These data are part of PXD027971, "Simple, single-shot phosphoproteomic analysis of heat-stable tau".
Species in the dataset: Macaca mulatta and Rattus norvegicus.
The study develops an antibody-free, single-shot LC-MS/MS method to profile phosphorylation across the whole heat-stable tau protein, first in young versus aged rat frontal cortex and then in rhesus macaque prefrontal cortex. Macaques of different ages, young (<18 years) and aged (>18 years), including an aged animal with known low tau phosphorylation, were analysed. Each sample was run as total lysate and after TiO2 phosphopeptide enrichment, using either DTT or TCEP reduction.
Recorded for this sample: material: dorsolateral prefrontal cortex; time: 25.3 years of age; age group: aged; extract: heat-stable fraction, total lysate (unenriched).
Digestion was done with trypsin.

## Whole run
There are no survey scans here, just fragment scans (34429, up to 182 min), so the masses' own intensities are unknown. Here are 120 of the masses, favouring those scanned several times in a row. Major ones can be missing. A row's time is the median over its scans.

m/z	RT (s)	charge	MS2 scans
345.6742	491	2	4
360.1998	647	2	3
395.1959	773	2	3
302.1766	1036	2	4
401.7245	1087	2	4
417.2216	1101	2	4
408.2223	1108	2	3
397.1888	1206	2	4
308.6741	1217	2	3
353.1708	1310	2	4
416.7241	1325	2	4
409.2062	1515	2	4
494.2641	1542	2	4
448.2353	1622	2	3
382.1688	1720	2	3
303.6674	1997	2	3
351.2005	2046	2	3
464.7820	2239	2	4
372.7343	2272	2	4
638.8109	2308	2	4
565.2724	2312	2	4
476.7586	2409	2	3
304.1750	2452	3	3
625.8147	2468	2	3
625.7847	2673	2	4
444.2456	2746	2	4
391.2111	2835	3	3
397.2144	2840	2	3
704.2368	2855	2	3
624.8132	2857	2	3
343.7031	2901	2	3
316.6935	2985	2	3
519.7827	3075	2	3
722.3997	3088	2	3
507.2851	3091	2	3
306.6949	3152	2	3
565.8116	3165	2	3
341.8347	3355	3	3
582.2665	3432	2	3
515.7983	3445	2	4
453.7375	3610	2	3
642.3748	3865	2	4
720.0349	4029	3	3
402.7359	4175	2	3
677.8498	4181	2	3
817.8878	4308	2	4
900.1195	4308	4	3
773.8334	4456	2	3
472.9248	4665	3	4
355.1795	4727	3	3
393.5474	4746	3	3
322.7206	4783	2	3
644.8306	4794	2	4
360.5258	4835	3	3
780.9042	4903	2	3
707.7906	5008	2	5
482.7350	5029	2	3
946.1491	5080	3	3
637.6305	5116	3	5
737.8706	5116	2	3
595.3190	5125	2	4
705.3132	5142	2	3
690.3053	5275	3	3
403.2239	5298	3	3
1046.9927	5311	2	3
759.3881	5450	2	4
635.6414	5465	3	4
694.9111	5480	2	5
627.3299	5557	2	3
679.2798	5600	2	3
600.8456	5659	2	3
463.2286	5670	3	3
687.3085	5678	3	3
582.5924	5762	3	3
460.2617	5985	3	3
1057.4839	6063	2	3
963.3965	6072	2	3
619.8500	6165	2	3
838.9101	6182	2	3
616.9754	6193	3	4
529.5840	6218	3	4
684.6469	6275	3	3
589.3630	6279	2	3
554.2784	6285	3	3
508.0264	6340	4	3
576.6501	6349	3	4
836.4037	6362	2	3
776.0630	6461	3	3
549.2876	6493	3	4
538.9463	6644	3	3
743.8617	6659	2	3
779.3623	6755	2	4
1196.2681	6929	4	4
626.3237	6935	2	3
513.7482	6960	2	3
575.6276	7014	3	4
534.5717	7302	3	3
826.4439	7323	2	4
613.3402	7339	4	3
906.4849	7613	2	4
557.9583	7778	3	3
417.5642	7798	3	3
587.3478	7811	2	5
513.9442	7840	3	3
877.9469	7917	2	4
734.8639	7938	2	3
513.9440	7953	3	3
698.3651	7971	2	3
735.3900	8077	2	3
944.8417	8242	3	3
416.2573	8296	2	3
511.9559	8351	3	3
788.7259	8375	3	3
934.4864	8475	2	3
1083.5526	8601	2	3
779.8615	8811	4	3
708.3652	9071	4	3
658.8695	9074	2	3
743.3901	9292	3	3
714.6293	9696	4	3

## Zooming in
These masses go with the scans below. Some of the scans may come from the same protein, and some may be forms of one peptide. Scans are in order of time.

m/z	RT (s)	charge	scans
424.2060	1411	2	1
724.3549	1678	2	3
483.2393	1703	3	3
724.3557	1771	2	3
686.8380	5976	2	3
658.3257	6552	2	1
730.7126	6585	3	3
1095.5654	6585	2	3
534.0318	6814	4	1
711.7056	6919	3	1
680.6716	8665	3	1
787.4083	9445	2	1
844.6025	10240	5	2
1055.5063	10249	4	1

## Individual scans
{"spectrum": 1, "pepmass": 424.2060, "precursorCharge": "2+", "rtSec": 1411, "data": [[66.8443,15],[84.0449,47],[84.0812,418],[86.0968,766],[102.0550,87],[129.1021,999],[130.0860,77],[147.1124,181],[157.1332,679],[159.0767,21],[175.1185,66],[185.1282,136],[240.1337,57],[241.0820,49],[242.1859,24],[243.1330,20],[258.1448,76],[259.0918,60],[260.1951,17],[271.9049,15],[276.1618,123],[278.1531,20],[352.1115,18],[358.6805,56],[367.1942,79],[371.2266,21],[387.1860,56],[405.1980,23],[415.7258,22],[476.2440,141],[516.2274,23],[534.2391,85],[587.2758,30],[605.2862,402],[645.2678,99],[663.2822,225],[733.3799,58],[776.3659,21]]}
Interpreted peaks:
- immonium E-H2O, 84.0449
- immonium K-NH3, 84.0812
- immonium L/I, 86.0968
- immonium E, 102.0550
- y1-H2O, 129.1021
- y1-NH3, 130.0860
- y1, 147.1124
- a2, 157.1332
- b2, 185.1282
- int EE-H2O, 241.0820
- int LE, 243.1330
- y2-H2O, 258.1448
- int EE, 259.0918
- y3-H2O, 387.1860
- y3, 405.1980
- y4-H2O, 516.2274
- y4, 534.2391
- y5-H2O, 645.2678
- y5, 663.2822
- y6, 776.3659
Best hit: ALEEEEK
Probability correct: 0.95
Protein: Brevican core protein (BCAN, A0A5F7ZET1)
Likely interfering peptide: LKEAETR, 2+, precursor 423.74. Ions: y1 175.1185, b2 242.1859, b3 371.2266, y4 476.2440, y5 605.2862, y6 733.3799

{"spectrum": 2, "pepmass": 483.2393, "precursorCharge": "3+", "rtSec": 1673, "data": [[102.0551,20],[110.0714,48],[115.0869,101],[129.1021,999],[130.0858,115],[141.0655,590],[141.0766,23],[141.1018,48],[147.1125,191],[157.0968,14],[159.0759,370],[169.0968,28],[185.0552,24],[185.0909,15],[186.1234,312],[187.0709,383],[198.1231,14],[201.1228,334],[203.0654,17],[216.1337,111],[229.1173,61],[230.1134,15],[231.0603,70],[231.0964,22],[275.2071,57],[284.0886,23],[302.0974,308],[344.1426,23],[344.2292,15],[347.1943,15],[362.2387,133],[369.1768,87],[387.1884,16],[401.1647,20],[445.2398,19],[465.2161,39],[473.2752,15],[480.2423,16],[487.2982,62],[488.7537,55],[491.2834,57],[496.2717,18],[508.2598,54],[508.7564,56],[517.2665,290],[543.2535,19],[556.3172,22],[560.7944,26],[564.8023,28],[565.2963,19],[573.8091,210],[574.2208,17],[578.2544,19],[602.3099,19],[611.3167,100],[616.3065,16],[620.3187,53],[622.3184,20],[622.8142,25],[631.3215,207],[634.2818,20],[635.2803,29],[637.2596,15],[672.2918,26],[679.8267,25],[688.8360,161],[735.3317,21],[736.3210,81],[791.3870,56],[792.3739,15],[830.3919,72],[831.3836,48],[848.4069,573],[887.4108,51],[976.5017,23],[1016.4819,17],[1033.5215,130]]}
Interpreted peaks:
- immonium E, 102.0551
- y1-H2O, 129.1021
- y1-NH3, 130.0858
- y1, 147.1125
- a2, 159.0759
- int GK, 186.1234
- b2, 187.0709
- int SK-H2O, 198.1231
- int DL-CO, 201.1228
- int DD-CO, 203.0654
- int SK, 216.1337
- int DL, 229.1173
- int DD, 231.0603
- y2, 275.2071
- b3-H2O, 284.0886
- b3, 302.0974
- int DDL, 344.1426
- y3-H2O, 344.2292
- y3, 362.2387
- y7-H2O++, 387.1884
- int DDLG, 401.1647
- y4-H2O, 473.2752
- y9-NH3++, 480.2423
- y9++, 488.7537
- y4, 491.2834
- y10-H2O++, 508.2598
- y10-NH3++, 508.7564
- y10++, 517.2665
- y11-H2O++, 564.8023
- y11-NH3++, 565.2963
- y11++, 573.8091
- y5-H2O, 602.3099
- y5, 620.3187
- y12-H2O++, 622.3184
- y12-NH3++, 622.8142
- y12++, 631.3215
- y13-H2O++, 679.8267
- y13++, 688.8360
- y7, 791.3870
- y8-H2O, 830.3919
- y8-NH3, 831.3836
- y8, 848.4069
- y9, 976.5017
- y10, 1033.5215
Best hit: ADDLGKGGNEESKK
Probability correct: 0.99
Protein: Superoxide dismutase [Cu-Zn] (SOD1, Q8HXQ0)

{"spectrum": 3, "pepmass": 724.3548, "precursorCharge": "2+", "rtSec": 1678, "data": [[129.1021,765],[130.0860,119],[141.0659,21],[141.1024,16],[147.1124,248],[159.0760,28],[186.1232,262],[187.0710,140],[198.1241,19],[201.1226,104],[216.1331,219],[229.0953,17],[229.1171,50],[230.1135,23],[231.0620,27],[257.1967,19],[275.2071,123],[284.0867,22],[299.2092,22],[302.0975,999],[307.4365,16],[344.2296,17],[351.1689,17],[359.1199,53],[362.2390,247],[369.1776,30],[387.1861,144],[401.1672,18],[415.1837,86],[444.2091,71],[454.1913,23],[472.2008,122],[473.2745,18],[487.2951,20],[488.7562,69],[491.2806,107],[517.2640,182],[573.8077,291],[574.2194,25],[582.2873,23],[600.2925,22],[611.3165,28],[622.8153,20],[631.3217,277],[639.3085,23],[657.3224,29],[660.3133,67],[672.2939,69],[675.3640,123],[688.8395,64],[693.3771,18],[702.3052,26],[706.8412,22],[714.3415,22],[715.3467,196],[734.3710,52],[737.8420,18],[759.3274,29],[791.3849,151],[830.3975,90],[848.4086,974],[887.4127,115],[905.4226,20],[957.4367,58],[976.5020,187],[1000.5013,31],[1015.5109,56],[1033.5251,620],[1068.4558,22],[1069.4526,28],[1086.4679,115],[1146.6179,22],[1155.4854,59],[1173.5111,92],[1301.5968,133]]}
Same neutral mass as scan 2, in a different charge state and at about the same time. The peaks in common include that scan's y8, y9, y9++, y10, y10++, y11++, y12++ and y13++.
Interpreted peaks:
- y1-H2O, 129.1021
- y1-NH3, 130.0860
- y1, 147.1124
- a2, 159.0760
- int GK, 186.1232
- b2, 187.0710
- int SK-H2O, 198.1241
- int DL-CO, 201.1226
- int SK, 216.1331
- int DL, 229.1171
- int DD, 231.0620
- y2-H2O, 257.1967
- y2, 275.2071
- b3-H2O, 284.0867
- int LGK, 299.2092
- b3, 302.0975
- y3-H2O, 344.2296
- y3, 362.2390
- a4, 387.1861
- int DDLG, 401.1672
- b4, 415.1837
- a5, 444.2091
- b5-H2O, 454.1913
- b5, 472.2008
- y4-H2O, 473.2745
- y9++, 488.7562
- y4, 491.2806
- y10++, 517.2640
- y11++, 573.8077
- b6-H2O, 582.2873
- b6, 600.2925
- y12-NH3++, 622.8153
- y12++, 631.3217
- b7-H2O, 639.3085
- b7, 657.3224
- y13++, 688.8395
- b8, 714.3415
- p-H2O++, 715.3467
- y6, 734.3710
- y7, 791.3849
- y8-H2O, 830.3975
- y8, 848.4086
- b10, 957.4367
- y9, 976.5020
- y10-H2O, 1015.5109
- y10, 1033.5251
- b11-H2O, 1068.4558
- b11-NH3, 1069.4526
- b11, 1086.4679
- y11, 1146.6179
- b12-H2O, 1155.4854
- b12, 1173.5111
- b13, 1301.5968
Best hit: ADDLGKGGNEESKK
Probability correct: 0.99
Protein: Superoxide dismutase [Cu-Zn] (SOD1, Q8HXQ0)

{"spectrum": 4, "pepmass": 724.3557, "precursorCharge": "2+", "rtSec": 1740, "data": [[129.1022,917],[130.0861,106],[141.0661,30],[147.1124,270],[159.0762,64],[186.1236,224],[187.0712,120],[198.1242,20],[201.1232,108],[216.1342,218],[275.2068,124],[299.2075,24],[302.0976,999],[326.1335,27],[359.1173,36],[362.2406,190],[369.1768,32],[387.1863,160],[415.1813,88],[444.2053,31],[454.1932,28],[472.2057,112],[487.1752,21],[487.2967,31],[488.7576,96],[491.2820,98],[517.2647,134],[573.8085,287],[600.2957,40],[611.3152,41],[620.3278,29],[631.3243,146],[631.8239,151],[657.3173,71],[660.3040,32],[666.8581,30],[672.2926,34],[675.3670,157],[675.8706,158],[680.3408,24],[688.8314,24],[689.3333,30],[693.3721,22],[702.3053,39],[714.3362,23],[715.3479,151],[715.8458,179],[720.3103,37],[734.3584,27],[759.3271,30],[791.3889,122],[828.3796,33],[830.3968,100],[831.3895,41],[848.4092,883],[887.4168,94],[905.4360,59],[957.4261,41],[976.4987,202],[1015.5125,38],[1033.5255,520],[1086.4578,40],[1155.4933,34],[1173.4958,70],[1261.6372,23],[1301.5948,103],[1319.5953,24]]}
Same neutral mass as scan 2, at another charge. Shared peaks include scan 2's y8, y9, y9++, y10, y10++, y11++, y12++ and y13++.
Interpreted peaks:
- y1-H2O, 129.1022
- y1-NH3, 130.0861
- y1, 147.1124
- a2, 159.0762
- int GK, 186.1236
- b2, 187.0712
- int SK-H2O, 198.1242
- int SK, 216.1342
- y2, 275.2068
- int LGK, 299.2075
- b3, 302.0976
- y3, 362.2406
- y7-H2O++, 387.1863
- b4, 415.1813
- a5, 444.2053
- b5-H2O, 454.1932
- b5, 472.2057
- y9++, 488.7576
- y4, 491.2820
- y10++, 517.2647
- y11++, 573.8085
- b6, 600.2957
- y5, 620.3278
- y12++, 631.3243
- y12++ 13C, 631.8239
- b7, 657.3173
- y13++, 688.8314
- y13++ 13C, 689.3333
- b8, 714.3362
- p-H2O++, 715.3479
- p-NH3++, 715.8458
- y6, 734.3584
- y7, 791.3889
- b9, 828.3796
- y8-H2O, 830.3968
- y8-NH3, 831.3895
- y8, 848.4092
- b10, 957.4261
- y9, 976.4987
- y10-H2O, 1015.5125
- y10, 1033.5255
- b11, 1086.4578
- b12-H2O, 1155.4933
- b12, 1173.4958
- y12, 1261.6372
- b13, 1301.5948
Best hit: ADDLGKGGNEESKK
Probability correct: 0.99
Protein: Superoxide dismutase [Cu-Zn] (SOD1, Q8HXQ0)

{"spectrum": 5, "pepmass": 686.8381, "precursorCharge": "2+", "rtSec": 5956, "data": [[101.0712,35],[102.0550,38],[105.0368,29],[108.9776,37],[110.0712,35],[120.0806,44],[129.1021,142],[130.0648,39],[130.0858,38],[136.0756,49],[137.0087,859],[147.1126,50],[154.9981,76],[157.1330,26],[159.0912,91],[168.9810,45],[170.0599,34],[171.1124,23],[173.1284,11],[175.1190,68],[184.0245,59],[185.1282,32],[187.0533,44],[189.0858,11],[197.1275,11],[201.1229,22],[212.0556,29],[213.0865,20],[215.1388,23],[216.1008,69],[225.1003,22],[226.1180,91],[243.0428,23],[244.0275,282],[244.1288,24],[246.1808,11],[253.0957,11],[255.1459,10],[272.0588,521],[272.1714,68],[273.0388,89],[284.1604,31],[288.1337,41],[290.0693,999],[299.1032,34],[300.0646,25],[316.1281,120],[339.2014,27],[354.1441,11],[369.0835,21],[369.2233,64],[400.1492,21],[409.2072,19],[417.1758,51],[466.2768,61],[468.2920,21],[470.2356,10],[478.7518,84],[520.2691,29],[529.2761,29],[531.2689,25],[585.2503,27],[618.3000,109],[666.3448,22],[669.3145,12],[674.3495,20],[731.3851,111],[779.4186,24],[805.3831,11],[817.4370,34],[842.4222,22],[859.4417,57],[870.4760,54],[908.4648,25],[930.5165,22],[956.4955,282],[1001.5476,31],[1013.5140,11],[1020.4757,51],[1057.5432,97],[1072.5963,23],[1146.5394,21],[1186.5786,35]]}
Interpreted peaks:
- immonium Q, 101.0712
- immonium E, 102.0550
- immonium W, 159.0912
- y1, 175.1190
- y2-NH3, 255.1459
- y2, 272.1714
- a2, 288.1337
- b2, 316.1281
- int PQI, 339.2014
- b3, 417.1758
- y8-NH3++, 470.2356
- y8++, 478.7518
- y9-H2O++, 520.2691
- y9++, 529.2761
- y4, 531.2689
- y5, 618.3000
- y6, 731.3851
- y7-NH3, 842.4222
- y7, 859.4417
- y8, 956.4955
- y9, 1057.5432
- y10, 1186.5786
Best hit: WETPQISC[Carbamidomethyl]VPR
Probability correct: 0.99
Protein: Brevican core protein (BCAN, A0A5F7ZET1)

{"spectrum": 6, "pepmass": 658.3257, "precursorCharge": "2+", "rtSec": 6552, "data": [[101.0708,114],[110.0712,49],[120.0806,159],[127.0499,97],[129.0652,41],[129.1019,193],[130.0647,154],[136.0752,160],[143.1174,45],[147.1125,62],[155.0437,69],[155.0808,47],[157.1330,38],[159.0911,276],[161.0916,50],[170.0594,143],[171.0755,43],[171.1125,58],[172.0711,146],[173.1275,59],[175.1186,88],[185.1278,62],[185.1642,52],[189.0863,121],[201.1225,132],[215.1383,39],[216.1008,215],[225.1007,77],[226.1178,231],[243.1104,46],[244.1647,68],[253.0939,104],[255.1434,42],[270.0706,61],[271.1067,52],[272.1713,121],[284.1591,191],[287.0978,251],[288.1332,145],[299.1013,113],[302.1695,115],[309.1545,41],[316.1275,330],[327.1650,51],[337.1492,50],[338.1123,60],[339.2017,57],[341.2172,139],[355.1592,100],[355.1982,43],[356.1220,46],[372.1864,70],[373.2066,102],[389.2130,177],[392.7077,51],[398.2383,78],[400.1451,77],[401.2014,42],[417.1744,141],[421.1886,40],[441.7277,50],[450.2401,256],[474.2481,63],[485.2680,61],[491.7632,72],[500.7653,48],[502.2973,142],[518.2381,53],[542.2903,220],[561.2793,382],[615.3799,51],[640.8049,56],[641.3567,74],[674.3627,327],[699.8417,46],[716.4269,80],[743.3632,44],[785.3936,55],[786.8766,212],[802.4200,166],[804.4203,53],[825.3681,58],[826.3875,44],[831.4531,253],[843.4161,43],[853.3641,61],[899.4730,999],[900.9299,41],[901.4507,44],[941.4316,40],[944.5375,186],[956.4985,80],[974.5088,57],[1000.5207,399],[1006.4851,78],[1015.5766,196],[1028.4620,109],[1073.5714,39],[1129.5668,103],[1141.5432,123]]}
Compared with scan 5, this peptide measures about 57.02 Da lighter. Shared peaks include that scan's b2, b3, y1 and y2. Moved by the same mass: that scan's y4 to 474.2481, y5 to 561.2793, y6 to 674.3627, y7 to 802.4200, y8 to 899.4730.
Interpreted peaks:
- immonium Q, 101.0708
- immonium W, 159.0911
- y1, 175.1186
- y2-NH3, 255.1434
- y2, 272.1713
- a2, 288.1332
- int TPQ-H2O, 309.1545
- b2, 316.1275
- int TPQ, 327.1650
- int PQI, 339.2017
- y7-H2O++, 392.7077
- b3, 417.1744
- y8-NH3++, 441.7277
- y8++, 450.2401
- y4, 474.2481
- y9-H2O++, 491.7632
- y9++, 500.7653
- y5, 561.2793
- y6, 674.3627
- y7-NH3, 785.3936
- y7, 802.4200
- b7-NH3, 825.3681
- y8, 899.4730
- y9, 1000.5207
- y10, 1129.5668
Best hit: WETPQISCVPR
Probability correct: 0.99
Protein: Brevican core protein (BCAN, A0A5F7ZET1)

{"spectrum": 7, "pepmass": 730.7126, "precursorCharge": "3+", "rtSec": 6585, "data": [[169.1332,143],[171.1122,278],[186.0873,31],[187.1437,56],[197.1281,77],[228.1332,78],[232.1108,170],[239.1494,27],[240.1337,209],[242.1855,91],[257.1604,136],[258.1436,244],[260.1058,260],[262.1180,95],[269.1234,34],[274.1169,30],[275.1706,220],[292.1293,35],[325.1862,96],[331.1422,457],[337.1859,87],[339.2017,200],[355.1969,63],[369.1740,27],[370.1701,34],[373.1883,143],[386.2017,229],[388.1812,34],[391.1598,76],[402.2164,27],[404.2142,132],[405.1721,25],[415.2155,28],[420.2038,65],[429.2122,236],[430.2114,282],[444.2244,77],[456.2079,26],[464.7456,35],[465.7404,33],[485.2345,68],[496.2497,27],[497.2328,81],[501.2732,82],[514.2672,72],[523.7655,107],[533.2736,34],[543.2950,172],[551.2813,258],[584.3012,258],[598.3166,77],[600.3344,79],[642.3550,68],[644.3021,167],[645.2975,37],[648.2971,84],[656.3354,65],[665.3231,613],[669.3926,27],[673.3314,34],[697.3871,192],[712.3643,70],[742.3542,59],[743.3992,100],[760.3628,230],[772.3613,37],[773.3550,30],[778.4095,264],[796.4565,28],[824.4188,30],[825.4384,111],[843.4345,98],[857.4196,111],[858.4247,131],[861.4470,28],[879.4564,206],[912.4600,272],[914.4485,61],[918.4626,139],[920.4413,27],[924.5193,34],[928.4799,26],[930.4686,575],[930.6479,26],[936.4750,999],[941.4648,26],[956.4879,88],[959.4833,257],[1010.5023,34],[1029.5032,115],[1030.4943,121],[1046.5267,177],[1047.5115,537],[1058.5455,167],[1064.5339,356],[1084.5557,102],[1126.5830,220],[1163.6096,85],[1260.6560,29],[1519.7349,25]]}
Interpreted peaks:
- int PV-CO, 169.1332
- b2, 171.1122
- int QG, 186.0873
- int PV, 197.1281
- int VQ, 228.1332
- int VC[Carbamidomethyl]-CO, 232.1108
- int LK, 242.1855
- y2-H2O, 257.1604
- y2-NH3, 258.1436
- int VC[Carbamidomethyl], 260.1058
- int NF, 262.1180
- y2, 275.1706
- int PVQ, 325.1862
- b3, 331.1422
- int C[Carbamidomethyl]VL, 373.1883
- y3-H2O, 386.2017
- int KGDS, 388.1812
- int NFE, 391.1598
- a4, 402.2164
- y3, 404.2142
- b4, 430.2114
- b9++, 465.7404
- b10++, 514.2672
- y9-H2O++, 523.7655
- y4-H2O, 533.2736
- b5, 543.2950
- y4, 551.2813
- y5-NH3, 648.2971
- b13++, 656.3354
- y5, 665.3231
- y6, 778.4095
- y15++, 824.4188
- b8, 843.4345
- y7-H2O, 861.4470
- y7, 879.4564
- b9-H2O, 912.4600
- y8-H2O, 918.4626
- b9, 930.4686
- y8, 936.4750
- y18++, 1010.5023
- y9-H2O, 1046.5267
- y9-NH3, 1047.5115
- y9, 1064.5339
- b11, 1126.5830
- y10, 1163.6096
- y11, 1260.6560
- y14, 1519.7349
Best hit: AVC[Carbamidomethyl]VLKGDSPVQGTINFEQK
Probability correct: 0.99
Protein: Superoxide dismutase [Cu-Zn] (SOD1, Q8HXQ0)

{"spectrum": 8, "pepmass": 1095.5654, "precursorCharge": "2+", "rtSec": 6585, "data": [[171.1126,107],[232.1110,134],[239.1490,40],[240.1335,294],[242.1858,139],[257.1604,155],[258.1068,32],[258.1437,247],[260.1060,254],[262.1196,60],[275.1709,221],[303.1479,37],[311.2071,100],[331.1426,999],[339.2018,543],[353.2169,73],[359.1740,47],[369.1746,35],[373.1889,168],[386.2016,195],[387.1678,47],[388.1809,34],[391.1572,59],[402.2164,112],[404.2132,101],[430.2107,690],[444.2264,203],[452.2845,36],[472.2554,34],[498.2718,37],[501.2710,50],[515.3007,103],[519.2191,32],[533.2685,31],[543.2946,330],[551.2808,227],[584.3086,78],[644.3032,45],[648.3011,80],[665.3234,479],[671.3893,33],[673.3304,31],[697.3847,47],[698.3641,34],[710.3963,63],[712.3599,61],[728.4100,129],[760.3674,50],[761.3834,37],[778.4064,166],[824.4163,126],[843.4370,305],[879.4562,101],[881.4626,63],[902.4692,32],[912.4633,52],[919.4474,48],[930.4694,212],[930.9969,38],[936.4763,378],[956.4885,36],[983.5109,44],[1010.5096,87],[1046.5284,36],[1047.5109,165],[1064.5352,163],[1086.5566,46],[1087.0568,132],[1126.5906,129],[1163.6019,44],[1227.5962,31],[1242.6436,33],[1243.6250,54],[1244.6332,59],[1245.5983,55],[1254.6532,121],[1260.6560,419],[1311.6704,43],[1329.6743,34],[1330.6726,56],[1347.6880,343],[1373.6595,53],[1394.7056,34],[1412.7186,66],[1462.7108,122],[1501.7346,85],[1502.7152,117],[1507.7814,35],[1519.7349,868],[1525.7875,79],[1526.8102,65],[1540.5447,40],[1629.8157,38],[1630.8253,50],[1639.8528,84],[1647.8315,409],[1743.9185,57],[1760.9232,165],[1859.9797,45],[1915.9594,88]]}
Same neutral mass as scan 7, at another charge and at about the same time. The peaks in common include that scan's y7, y8, y9, y10, y11, y14, y15++ and y18++.
Interpreted peaks:
- b2, 171.1126
- int VC[Carbamidomethyl]-CO, 232.1110
- int LK, 242.1858
- y2-H2O, 257.1604
- int EQ, 258.1068
- y2-NH3, 258.1437
- int VC[Carbamidomethyl], 260.1060
- int NF, 262.1196
- y2, 275.1709
- a3, 303.1479
- b3, 331.1426
- int VC[Carbamidomethyl]V, 359.1740
- int C[Carbamidomethyl]VL, 373.1889
- y3-H2O, 386.2016
- int KGDS, 388.1809
- int NFE, 391.1572
- a4, 402.2164
- y3, 404.2132
- b4, 430.2107
- int VC[Carbamidomethyl]VL, 472.2554
- a5, 515.3007
- int NFEQ, 519.2191
- y4-H2O, 533.2685
- b5, 543.2946
- y4, 551.2808
- y5-NH3, 648.3011
- y5, 665.3234
- b6, 671.3893
- b7-H2O, 710.3963
- b7, 728.4100
- y14++, 760.3674
- y6-NH3, 761.3834
- y6, 778.4064
- y15++, 824.4163
- b8, 843.4370
- y7, 879.4562
- a9, 902.4692
- b9-H2O, 912.4633
- y8-NH3, 919.4474
- b9, 930.4694
- y8, 936.4763
- y18++, 1010.5096
- y9-H2O, 1046.5284
- y9-NH3, 1047.5109
- y9, 1064.5352
- p-H2O++, 1086.5566
- p-NH3++, 1087.0568
- b11, 1126.5906
- y10, 1163.6019
- y11-H2O, 1242.6436
- y11-NH3, 1243.6250
- y11-NH3 13C, 1244.6332
- b12, 1254.6532
- y11, 1260.6560
- b13, 1311.6704
- y12-H2O, 1329.6743
- y12-NH3, 1330.6726
- y12, 1347.6880
- b14-H2O, 1394.7056
- b14, 1412.7186
- y13, 1462.7108
- y14-H2O, 1501.7346
- y14-NH3, 1502.7152
- b15-H2O, 1507.7814
- y14, 1519.7349
- b15, 1525.7875
- y15-H2O, 1629.8157
- y15-H2O 13C, 1630.8253
- b16, 1639.8528
- y15, 1647.8315
- y16, 1760.9232
- y17, 1859.9797
- b18, 1915.9594
Best hit: AVC[Carbamidomethyl]VLKGDSPVQGTINFEQK
Probability correct: 0.99
Protein: Superoxide dismutase [Cu-Zn] (SOD1, Q8HXQ0)

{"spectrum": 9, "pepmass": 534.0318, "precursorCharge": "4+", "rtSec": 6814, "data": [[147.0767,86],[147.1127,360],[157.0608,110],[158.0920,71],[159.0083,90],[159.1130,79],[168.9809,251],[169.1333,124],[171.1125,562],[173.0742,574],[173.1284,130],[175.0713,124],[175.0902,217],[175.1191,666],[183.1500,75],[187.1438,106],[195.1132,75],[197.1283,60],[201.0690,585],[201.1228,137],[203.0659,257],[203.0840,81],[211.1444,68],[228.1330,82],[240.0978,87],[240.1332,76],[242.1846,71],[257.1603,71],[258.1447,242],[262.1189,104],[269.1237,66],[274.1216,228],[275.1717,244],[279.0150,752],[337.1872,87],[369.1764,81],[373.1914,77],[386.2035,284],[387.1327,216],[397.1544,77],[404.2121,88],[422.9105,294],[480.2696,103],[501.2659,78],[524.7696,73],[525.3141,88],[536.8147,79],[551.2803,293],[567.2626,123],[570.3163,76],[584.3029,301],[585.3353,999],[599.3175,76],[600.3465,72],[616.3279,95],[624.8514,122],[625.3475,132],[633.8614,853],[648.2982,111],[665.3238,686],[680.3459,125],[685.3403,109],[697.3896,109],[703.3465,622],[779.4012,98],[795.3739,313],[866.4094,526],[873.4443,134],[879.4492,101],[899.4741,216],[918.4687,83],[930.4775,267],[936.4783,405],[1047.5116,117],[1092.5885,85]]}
Against scan 7, the neutral mass is about 57.02 Da lighter. The peaks in common include that scan's b2, y2, y3, y4, y5, y7 and y8. Moved by the same mass: that scan's b3 to 274.1216, b4 to 373.1914, b9 to 873.4443.
Interpreted peaks:
- y1, 147.1127
- b2, 171.1125
- y2-H2O, 257.1603
- y2-NH3, 258.1447
- b3, 274.1216
- y2, 275.1717
- b4, 373.1914
- y3-H2O, 386.2035
- y3, 404.2121
- y4, 551.2803
- b12++, 599.3175
- y5-NH3, 648.2982
- y5, 665.3238
- b9, 873.4443
- y7, 879.4492
- y8-H2O, 918.4687
- y8, 936.4783
- y9-NH3, 1047.5116
Best hit: AVCVLKGDSPVQGTINFEQK
Probability correct: 0.99
Protein: Superoxide dismutase [Cu-Zn] (SOD1, Q8HXQ0)

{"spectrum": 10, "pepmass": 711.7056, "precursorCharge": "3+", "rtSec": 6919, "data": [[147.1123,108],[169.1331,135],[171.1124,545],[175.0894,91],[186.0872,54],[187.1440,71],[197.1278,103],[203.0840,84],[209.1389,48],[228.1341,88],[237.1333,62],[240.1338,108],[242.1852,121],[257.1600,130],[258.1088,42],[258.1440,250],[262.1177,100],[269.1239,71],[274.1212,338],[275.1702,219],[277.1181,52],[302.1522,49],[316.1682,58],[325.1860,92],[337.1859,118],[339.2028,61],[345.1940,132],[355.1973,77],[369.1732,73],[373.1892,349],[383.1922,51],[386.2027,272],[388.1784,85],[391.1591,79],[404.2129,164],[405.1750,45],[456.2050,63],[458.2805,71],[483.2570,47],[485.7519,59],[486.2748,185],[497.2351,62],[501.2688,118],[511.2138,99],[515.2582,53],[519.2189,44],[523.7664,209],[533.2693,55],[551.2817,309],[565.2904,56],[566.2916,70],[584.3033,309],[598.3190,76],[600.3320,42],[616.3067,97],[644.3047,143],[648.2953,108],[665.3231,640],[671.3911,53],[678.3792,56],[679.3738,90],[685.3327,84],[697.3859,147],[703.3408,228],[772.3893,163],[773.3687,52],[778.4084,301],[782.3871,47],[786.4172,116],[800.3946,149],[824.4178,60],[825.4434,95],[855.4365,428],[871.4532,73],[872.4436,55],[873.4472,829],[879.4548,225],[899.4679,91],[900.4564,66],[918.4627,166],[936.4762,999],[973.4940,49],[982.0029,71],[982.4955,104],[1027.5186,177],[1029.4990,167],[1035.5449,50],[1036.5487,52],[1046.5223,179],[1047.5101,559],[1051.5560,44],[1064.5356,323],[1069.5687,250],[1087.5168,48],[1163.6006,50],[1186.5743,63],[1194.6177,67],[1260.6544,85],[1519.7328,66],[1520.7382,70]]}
The same neutral mass as scan 9, in a different charge state, but 2 min later. Recurring here: that scan's b9, y1, y2, y3, y4, y5, y7 and y8.
Interpreted peaks:
- y1, 147.1123
- int PV-CO, 169.1331
- b2, 171.1124
- int VC-CO, 175.0894
- int QG, 186.0872
- int PV, 197.1278
- int VC, 203.0840
- int VQ, 228.1341
- int LK, 242.1852
- y2-H2O, 257.1600
- int EQ, 258.1088
- y2-NH3, 258.1440
- int NF, 262.1177
- b3, 274.1212
- y2, 275.1702
- int FE, 277.1181
- int VCV, 302.1522
- int CVL, 316.1682
- int PVQ, 325.1860
- a4, 345.1940
- b4, 373.1892
- y3-H2O, 386.2027
- int KGDS, 388.1784
- int NFE, 391.1591
- y3, 404.2129
- int FEQ, 405.1750
- a5, 458.2805
- int PVQGT, 483.2570
- b10++, 485.7519
- b5, 486.2748
- int NFEQ, 519.2189
- y9-H2O++, 523.7664
- y4-H2O, 533.2693
- y4, 551.2817
- y5-NH3, 648.2953
- y5, 665.3231
- b7, 671.3911
- y6, 778.4084
- b8, 786.4172
- y15++, 824.4178
- b9-H2O, 855.4365
- y16-NH3++, 872.4436
- b9, 873.4472
- y7, 879.4548
- y8-H2O, 918.4627
- y8, 936.4762
- y18-NH3++, 973.4940
- y18++, 982.0029
- y9-H2O, 1046.5223
- y9-NH3, 1047.5101
- b11-H2O, 1051.5560
- y9, 1064.5356
- b11, 1069.5687
- y10, 1163.6006
- y11, 1260.6544
- y14, 1519.7328
- y14 13C, 1520.7382
Best hit: AVCVLKGDSPVQGTINFEQK
Probability correct: 0.99
Protein: Superoxide dismutase [Cu-Zn] (SOD1, Q8HXQ0)

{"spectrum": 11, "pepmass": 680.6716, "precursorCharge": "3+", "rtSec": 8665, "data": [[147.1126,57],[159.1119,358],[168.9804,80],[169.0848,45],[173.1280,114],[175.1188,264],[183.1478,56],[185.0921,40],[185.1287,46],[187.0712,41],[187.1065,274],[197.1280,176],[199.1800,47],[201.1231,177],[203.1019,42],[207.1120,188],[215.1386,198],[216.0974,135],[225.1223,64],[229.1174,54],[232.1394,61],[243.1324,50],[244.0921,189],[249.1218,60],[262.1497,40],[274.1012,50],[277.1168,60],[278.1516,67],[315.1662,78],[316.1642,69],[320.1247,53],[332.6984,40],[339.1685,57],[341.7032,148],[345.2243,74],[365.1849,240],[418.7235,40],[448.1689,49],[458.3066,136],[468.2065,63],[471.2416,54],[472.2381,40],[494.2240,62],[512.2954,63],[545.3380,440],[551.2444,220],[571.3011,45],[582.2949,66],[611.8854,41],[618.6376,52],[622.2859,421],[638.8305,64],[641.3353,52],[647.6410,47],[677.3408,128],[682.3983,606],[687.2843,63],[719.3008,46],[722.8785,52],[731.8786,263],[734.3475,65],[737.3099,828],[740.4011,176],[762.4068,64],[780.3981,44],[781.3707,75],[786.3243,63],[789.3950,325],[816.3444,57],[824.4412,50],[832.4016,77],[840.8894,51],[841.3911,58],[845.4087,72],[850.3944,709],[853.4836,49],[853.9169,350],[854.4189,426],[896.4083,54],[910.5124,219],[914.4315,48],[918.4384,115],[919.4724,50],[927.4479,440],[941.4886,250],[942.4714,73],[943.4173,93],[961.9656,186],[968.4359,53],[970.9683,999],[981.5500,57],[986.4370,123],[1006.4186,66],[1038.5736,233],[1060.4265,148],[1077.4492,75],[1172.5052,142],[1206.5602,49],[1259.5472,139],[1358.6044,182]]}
Interpreted peaks:
- a2, 159.1119
- int IS-CO, 173.1280
- y1, 175.1188
- b2, 187.1065
- int IS, 201.1231
- y2, 232.1394
- int FE-CO, 249.1218
- int FE, 277.1168
- b3-H2O, 316.1642
- y6-H2O++, 332.6984
- y6++, 341.7032
- y3, 345.2243
- y8-H2O++, 418.7235
- y4, 458.3066
- y9++, 471.2416
- y5, 545.3380
- y11++, 571.3011
- y17+++, 618.6376
- y6, 682.3983
- y7-NH3, 780.3981
- b7, 786.3243
- y15++, 789.3950
- y16-NH3++, 845.4087
- y16++, 853.9169
- y16++ 13C, 854.4189
- y17-H2O++, 918.4384
- y17++, 927.4479
- y9, 941.4886
- y18-H2O++, 961.9656
- b9-H2O, 968.4359
- y18++, 970.9683
- b9, 986.4370
- b13, 1358.6044
Best hit: VSFEDSVISLSGDHSIIGR plus a sodium ion in place of a proton (+21.982 Da), site not determined
Probability correct: 0.90
Protein: Superoxide dismutase [Cu-Zn] (SOD1, Q8HXQ0)

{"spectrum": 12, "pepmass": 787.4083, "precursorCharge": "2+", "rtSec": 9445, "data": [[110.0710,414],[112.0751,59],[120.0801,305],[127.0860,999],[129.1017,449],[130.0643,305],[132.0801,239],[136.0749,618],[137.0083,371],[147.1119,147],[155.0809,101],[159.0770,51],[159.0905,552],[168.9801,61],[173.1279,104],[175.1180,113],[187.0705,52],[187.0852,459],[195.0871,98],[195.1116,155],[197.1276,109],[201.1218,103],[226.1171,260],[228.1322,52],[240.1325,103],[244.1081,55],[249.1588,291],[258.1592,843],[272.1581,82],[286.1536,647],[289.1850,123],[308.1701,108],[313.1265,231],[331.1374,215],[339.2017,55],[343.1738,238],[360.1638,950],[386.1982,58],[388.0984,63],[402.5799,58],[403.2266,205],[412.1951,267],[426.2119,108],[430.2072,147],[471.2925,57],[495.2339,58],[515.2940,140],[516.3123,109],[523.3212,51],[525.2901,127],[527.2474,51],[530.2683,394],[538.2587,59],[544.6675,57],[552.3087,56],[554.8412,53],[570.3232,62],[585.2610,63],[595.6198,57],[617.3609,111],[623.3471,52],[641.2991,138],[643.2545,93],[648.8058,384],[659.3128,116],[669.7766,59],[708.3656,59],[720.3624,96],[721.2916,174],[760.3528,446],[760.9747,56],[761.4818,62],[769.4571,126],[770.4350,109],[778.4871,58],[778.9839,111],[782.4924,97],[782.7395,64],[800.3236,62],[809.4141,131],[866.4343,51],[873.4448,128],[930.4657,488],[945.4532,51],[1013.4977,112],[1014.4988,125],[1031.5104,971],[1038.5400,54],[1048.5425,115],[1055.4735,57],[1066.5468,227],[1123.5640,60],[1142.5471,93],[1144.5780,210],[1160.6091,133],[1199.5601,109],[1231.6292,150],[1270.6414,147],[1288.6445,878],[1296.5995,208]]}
Interpreted peaks:
- immonium H, 110.0710
- immonium F, 120.0801
- int TG, 159.0770
- immonium W, 159.0905
- int SI-CO, 173.1279
- int EG, 187.0705
- int HG, 195.0871
- int SI, 201.1218
- int WG, 244.1081
- a2, 258.1592
- int ITG, 272.1581
- b2, 286.1536
- int GLH, 308.1701
- int WGS-H2O, 313.1265
- int WGS, 331.1374
- b3, 343.1738
- y3, 360.1638
- b4-H2O, 412.1951
- b4, 430.2072
- y5, 530.2683
- y6-H2O, 641.2991
- y6, 659.3128
- y7, 760.3528
- y8, 873.4448
- y9, 930.4657
- y10-H2O, 1013.4977
- y10-H2O 13C, 1014.4988
- y10, 1031.5104
- y11, 1144.5780
- y12, 1231.6292
- y13-H2O, 1270.6414
- y13, 1288.6445
Best hit: VWGSITGLTEGLHGF
Probability correct: 0.99
Protein: Superoxide dismutase [Cu-Zn] (SOD1, Q8HXQ0)

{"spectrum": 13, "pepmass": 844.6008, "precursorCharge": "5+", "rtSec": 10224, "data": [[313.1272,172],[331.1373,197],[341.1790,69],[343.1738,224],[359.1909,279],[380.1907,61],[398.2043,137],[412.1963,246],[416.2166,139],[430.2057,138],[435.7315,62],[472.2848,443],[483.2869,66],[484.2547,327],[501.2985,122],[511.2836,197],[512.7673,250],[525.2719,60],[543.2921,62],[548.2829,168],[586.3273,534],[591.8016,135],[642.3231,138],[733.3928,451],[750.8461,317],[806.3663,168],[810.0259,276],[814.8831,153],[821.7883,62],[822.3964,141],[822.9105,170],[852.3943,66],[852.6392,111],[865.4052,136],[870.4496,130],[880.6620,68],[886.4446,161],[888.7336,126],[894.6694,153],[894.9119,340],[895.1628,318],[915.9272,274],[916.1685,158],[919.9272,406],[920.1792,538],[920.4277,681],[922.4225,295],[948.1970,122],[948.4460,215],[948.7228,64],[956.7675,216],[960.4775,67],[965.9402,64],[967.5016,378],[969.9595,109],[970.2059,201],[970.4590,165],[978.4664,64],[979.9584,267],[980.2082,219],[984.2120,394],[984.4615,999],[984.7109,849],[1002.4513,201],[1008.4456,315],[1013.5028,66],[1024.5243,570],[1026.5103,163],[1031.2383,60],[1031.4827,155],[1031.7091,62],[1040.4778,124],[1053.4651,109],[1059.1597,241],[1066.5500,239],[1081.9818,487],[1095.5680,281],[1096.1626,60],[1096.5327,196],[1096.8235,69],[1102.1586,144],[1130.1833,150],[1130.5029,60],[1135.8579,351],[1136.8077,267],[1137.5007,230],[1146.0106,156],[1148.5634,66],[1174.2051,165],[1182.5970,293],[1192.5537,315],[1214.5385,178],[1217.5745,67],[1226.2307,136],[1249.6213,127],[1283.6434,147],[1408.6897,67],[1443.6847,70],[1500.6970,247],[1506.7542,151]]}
Interpreted peaks:
- int WGS-H2O, 313.1272
- int WGS, 331.1373
- b3, 343.1738
- int GSIT, 359.1909
- b4-H2O, 412.1963
- b4, 430.2057
- y7++, 435.7315
- y4, 472.2848
- y8++, 484.2547
- y9++, 512.7673
- b5-H2O, 525.2719
- b5, 543.2921
- y10++, 548.2829
- y5, 586.3273
- y11++, 591.8016
- y12++, 642.3231
- y6, 733.3928
- y14++, 750.8461
- y15-NH3++, 806.3663
- y22+++, 810.0259
- y15++, 814.8831
- y16++, 865.4052
- y7, 870.4496
- y24+++, 888.7336
- y17++, 922.4225
- y26+++, 956.7675
- y8, 967.5016
- y27+++, 1002.4513
- y19++, 1008.4456
- y9, 1024.5243
- b10-H2O, 1026.5103
- y29+++, 1059.1597
- y20++, 1081.9818
- y10, 1095.5680
- y30+++, 1102.1586
- y31+++, 1135.8579
- y21-NH3++, 1137.5007
- y21++, 1146.0106
- y11, 1182.5970
- y33+++, 1192.5537
- y22++, 1214.5385
- y34+++, 1226.2307
- y12, 1283.6434
- b14, 1408.6897
- y13, 1443.6847
- y14, 1500.6970
Best hit: VWGSITGLTEGLHGFHVHQFGDNTQGC[Carbamidomethyl]TSAGPHFNPLSR
Probability correct: 0.99
Protein: Superoxide dismutase [Cu-Zn] (SOD1, Q8HXQ0)

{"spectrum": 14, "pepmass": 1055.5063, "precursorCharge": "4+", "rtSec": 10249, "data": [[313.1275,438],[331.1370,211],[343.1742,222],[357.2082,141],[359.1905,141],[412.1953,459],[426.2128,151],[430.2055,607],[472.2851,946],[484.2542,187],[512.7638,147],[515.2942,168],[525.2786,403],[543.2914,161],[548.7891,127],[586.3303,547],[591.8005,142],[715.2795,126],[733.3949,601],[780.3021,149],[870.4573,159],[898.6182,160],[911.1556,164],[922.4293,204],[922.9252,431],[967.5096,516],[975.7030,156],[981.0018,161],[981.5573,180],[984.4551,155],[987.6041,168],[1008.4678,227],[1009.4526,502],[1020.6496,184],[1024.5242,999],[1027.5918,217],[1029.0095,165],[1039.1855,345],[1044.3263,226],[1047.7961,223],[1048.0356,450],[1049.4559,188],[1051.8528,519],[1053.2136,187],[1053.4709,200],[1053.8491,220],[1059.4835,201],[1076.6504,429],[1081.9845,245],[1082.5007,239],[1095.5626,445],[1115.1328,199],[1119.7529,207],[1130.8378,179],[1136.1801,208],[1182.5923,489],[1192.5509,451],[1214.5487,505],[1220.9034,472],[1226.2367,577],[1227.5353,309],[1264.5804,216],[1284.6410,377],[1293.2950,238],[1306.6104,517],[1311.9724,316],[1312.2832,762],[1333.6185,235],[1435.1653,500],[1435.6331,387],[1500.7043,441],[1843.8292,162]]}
The same neutral mass as scan 13, in a different charge state and at about the same time. Recurring here: that scan's y11++, y14, y17++, y19++, y20++, y22++, y33+++ and y34+++.
Interpreted peaks:
- int WGS-H2O, 313.1275
- int WGS, 331.1370
- b3, 343.1742
- int GSIT, 359.1905
- b4-H2O, 412.1953
- b4, 430.2055
- y4, 472.2851
- y8++, 484.2542
- y9++, 512.7638
- a5, 515.2942
- b5-H2O, 525.2786
- b5, 543.2914
- y5, 586.3303
- y11++, 591.8005
- y6, 733.3949
- y7, 870.4573
- y17++, 922.4293
- y17++ 13C, 922.9252
- y8, 967.5096
- y19++, 1008.4678
- y9, 1024.5242
- b19++, 1029.0095
- y20++, 1081.9845
- y10, 1095.5626
- y11, 1182.5923
- y33+++, 1192.5509
- y22++, 1214.5487
- y34+++, 1226.2367
- y37+++, 1311.9724
- y14, 1500.7043
- y17, 1843.8292
Best hit: VWGSITGLTEGLHGFHVHQFGDNTQGC[Carbamidomethyl]TSAGPHFNPLSR
Probability correct: 0.90
Protein: Superoxide dismutase [Cu-Zn] (SOD1, Q8HXQ0)

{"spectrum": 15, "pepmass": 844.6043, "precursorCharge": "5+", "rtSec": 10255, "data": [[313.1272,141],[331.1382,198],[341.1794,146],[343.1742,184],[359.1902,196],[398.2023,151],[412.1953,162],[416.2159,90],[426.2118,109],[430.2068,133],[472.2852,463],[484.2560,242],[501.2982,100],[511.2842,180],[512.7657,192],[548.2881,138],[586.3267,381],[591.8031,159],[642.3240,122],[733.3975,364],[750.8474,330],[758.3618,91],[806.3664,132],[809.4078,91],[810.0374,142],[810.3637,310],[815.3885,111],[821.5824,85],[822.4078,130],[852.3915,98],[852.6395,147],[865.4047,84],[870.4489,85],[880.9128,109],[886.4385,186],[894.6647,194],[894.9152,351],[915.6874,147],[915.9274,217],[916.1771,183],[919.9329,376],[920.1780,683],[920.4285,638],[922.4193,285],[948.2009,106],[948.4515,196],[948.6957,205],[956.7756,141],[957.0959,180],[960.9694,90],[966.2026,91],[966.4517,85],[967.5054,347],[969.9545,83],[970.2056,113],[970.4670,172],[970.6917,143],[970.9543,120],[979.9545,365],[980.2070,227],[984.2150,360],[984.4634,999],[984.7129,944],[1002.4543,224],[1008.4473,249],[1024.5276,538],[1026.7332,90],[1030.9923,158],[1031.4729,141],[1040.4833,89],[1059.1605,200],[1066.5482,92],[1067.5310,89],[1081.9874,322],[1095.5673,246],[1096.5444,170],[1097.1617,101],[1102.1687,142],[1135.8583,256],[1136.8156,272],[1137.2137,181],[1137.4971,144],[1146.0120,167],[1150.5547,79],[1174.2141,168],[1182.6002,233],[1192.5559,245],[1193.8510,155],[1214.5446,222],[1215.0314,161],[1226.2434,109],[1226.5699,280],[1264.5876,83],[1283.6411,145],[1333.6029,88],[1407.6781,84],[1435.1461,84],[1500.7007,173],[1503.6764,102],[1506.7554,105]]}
Same neutral mass as scan 14, at another charge and at about the same time. Shared peaks include scan 14's y11++, y14, y17++, y19++, y20++, y22++, y33+++ and y34+++.
Interpreted peaks:
- int WGS-H2O, 313.1272
- int WGS, 331.1382
- b3, 343.1742
- int GSIT, 359.1902
- b4-H2O, 412.1953
- b4, 430.2068
- y4, 472.2852
- y8++, 484.2560
- y9++, 512.7657
- y10++, 548.2881
- y5, 586.3267
- y11++, 591.8031
- y12++, 642.3240
- y6, 733.3975
- y14++, 750.8474
- y15-NH3++, 806.3664
- y22+++, 810.0374
- y16++, 865.4047
- y7, 870.4489
- y17++, 922.4193
- y26+++, 956.7756
- y8, 967.5054
- y18++, 979.9545
- y27+++, 1002.4543
- y19++, 1008.4473
- y9, 1024.5276
- y29+++, 1059.1605
- y20++, 1081.9874
- y10, 1095.5673
- y30+++, 1102.1687
- y31+++, 1135.8583
- y21-NH3++, 1137.4971
- y21++, 1146.0120
- y11, 1182.6002
- y33+++, 1192.5559
- y22++, 1214.5446
- y34+++, 1226.2434
- y34+++ 13C, 1226.5699
- y12, 1283.6411
- y14, 1500.7007
Best hit: VWGSITGLTEGLHGFHVHQFGDNTQGC[Carbamidomethyl]TSAGPHFNPLSR
Probability correct: 0.99
Protein: Superoxide dismutase [Cu-Zn] (SOD1, Q8HXQ0)

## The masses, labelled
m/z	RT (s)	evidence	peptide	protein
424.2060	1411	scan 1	ALEEEEK	BCAN
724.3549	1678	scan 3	ADDLGKGGNEESKK	SOD1
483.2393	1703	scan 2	ADDLGKGGNEESKK	SOD1
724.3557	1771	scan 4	ADDLGKGGNEESKK	SOD1
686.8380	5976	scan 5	WETPQISC[Carbamidomethyl]VPR	BCAN
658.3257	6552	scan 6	WETPQISCVPR	BCAN
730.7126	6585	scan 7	AVC[Carbamidomethyl]VLKGDSPVQGTINFEQK	SOD1
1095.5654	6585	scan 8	AVC[Carbamidomethyl]VLKGDSPVQGTINFEQK	SOD1
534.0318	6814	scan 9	AVCVLKGDSPVQGTINFEQK	SOD1
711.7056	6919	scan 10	AVCVLKGDSPVQGTINFEQK	SOD1
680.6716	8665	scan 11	VSFEDSVISLSGDHSIIGR with a sodium ion in place of a proton (+21.982 Da); the site is not settled	SOD1
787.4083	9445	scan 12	VWGSITGLTEGLHGF	SOD1
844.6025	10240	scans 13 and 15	VWGSITGLTEGLHGFHVHQFGDNTQGC[Carbamidomethyl]TSAGPHFNPLSR	SOD1
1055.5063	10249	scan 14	VWGSITGLTEGLHGFHVHQFGDNTQGC[Carbamidomethyl]TSAGPHFNPLSR	SOD1

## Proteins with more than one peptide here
- Scans 1, 5 and 6: 2 peptides of Brevican core protein (BCAN, A0A5F7ZET1). These scans cover residues 480-486 and 891-901 of its 945 residues.
- Scans 2, 3, 4, 7, 8, 9, 10, 11, 12, 13, 14 and 15: 5 peptides of Superoxide dismutase [Cu-Zn] (SOD1, Q8HXQ0). These scans cover residues 5-24, 32-70, 98-116 and 124-137 of its 154 residues.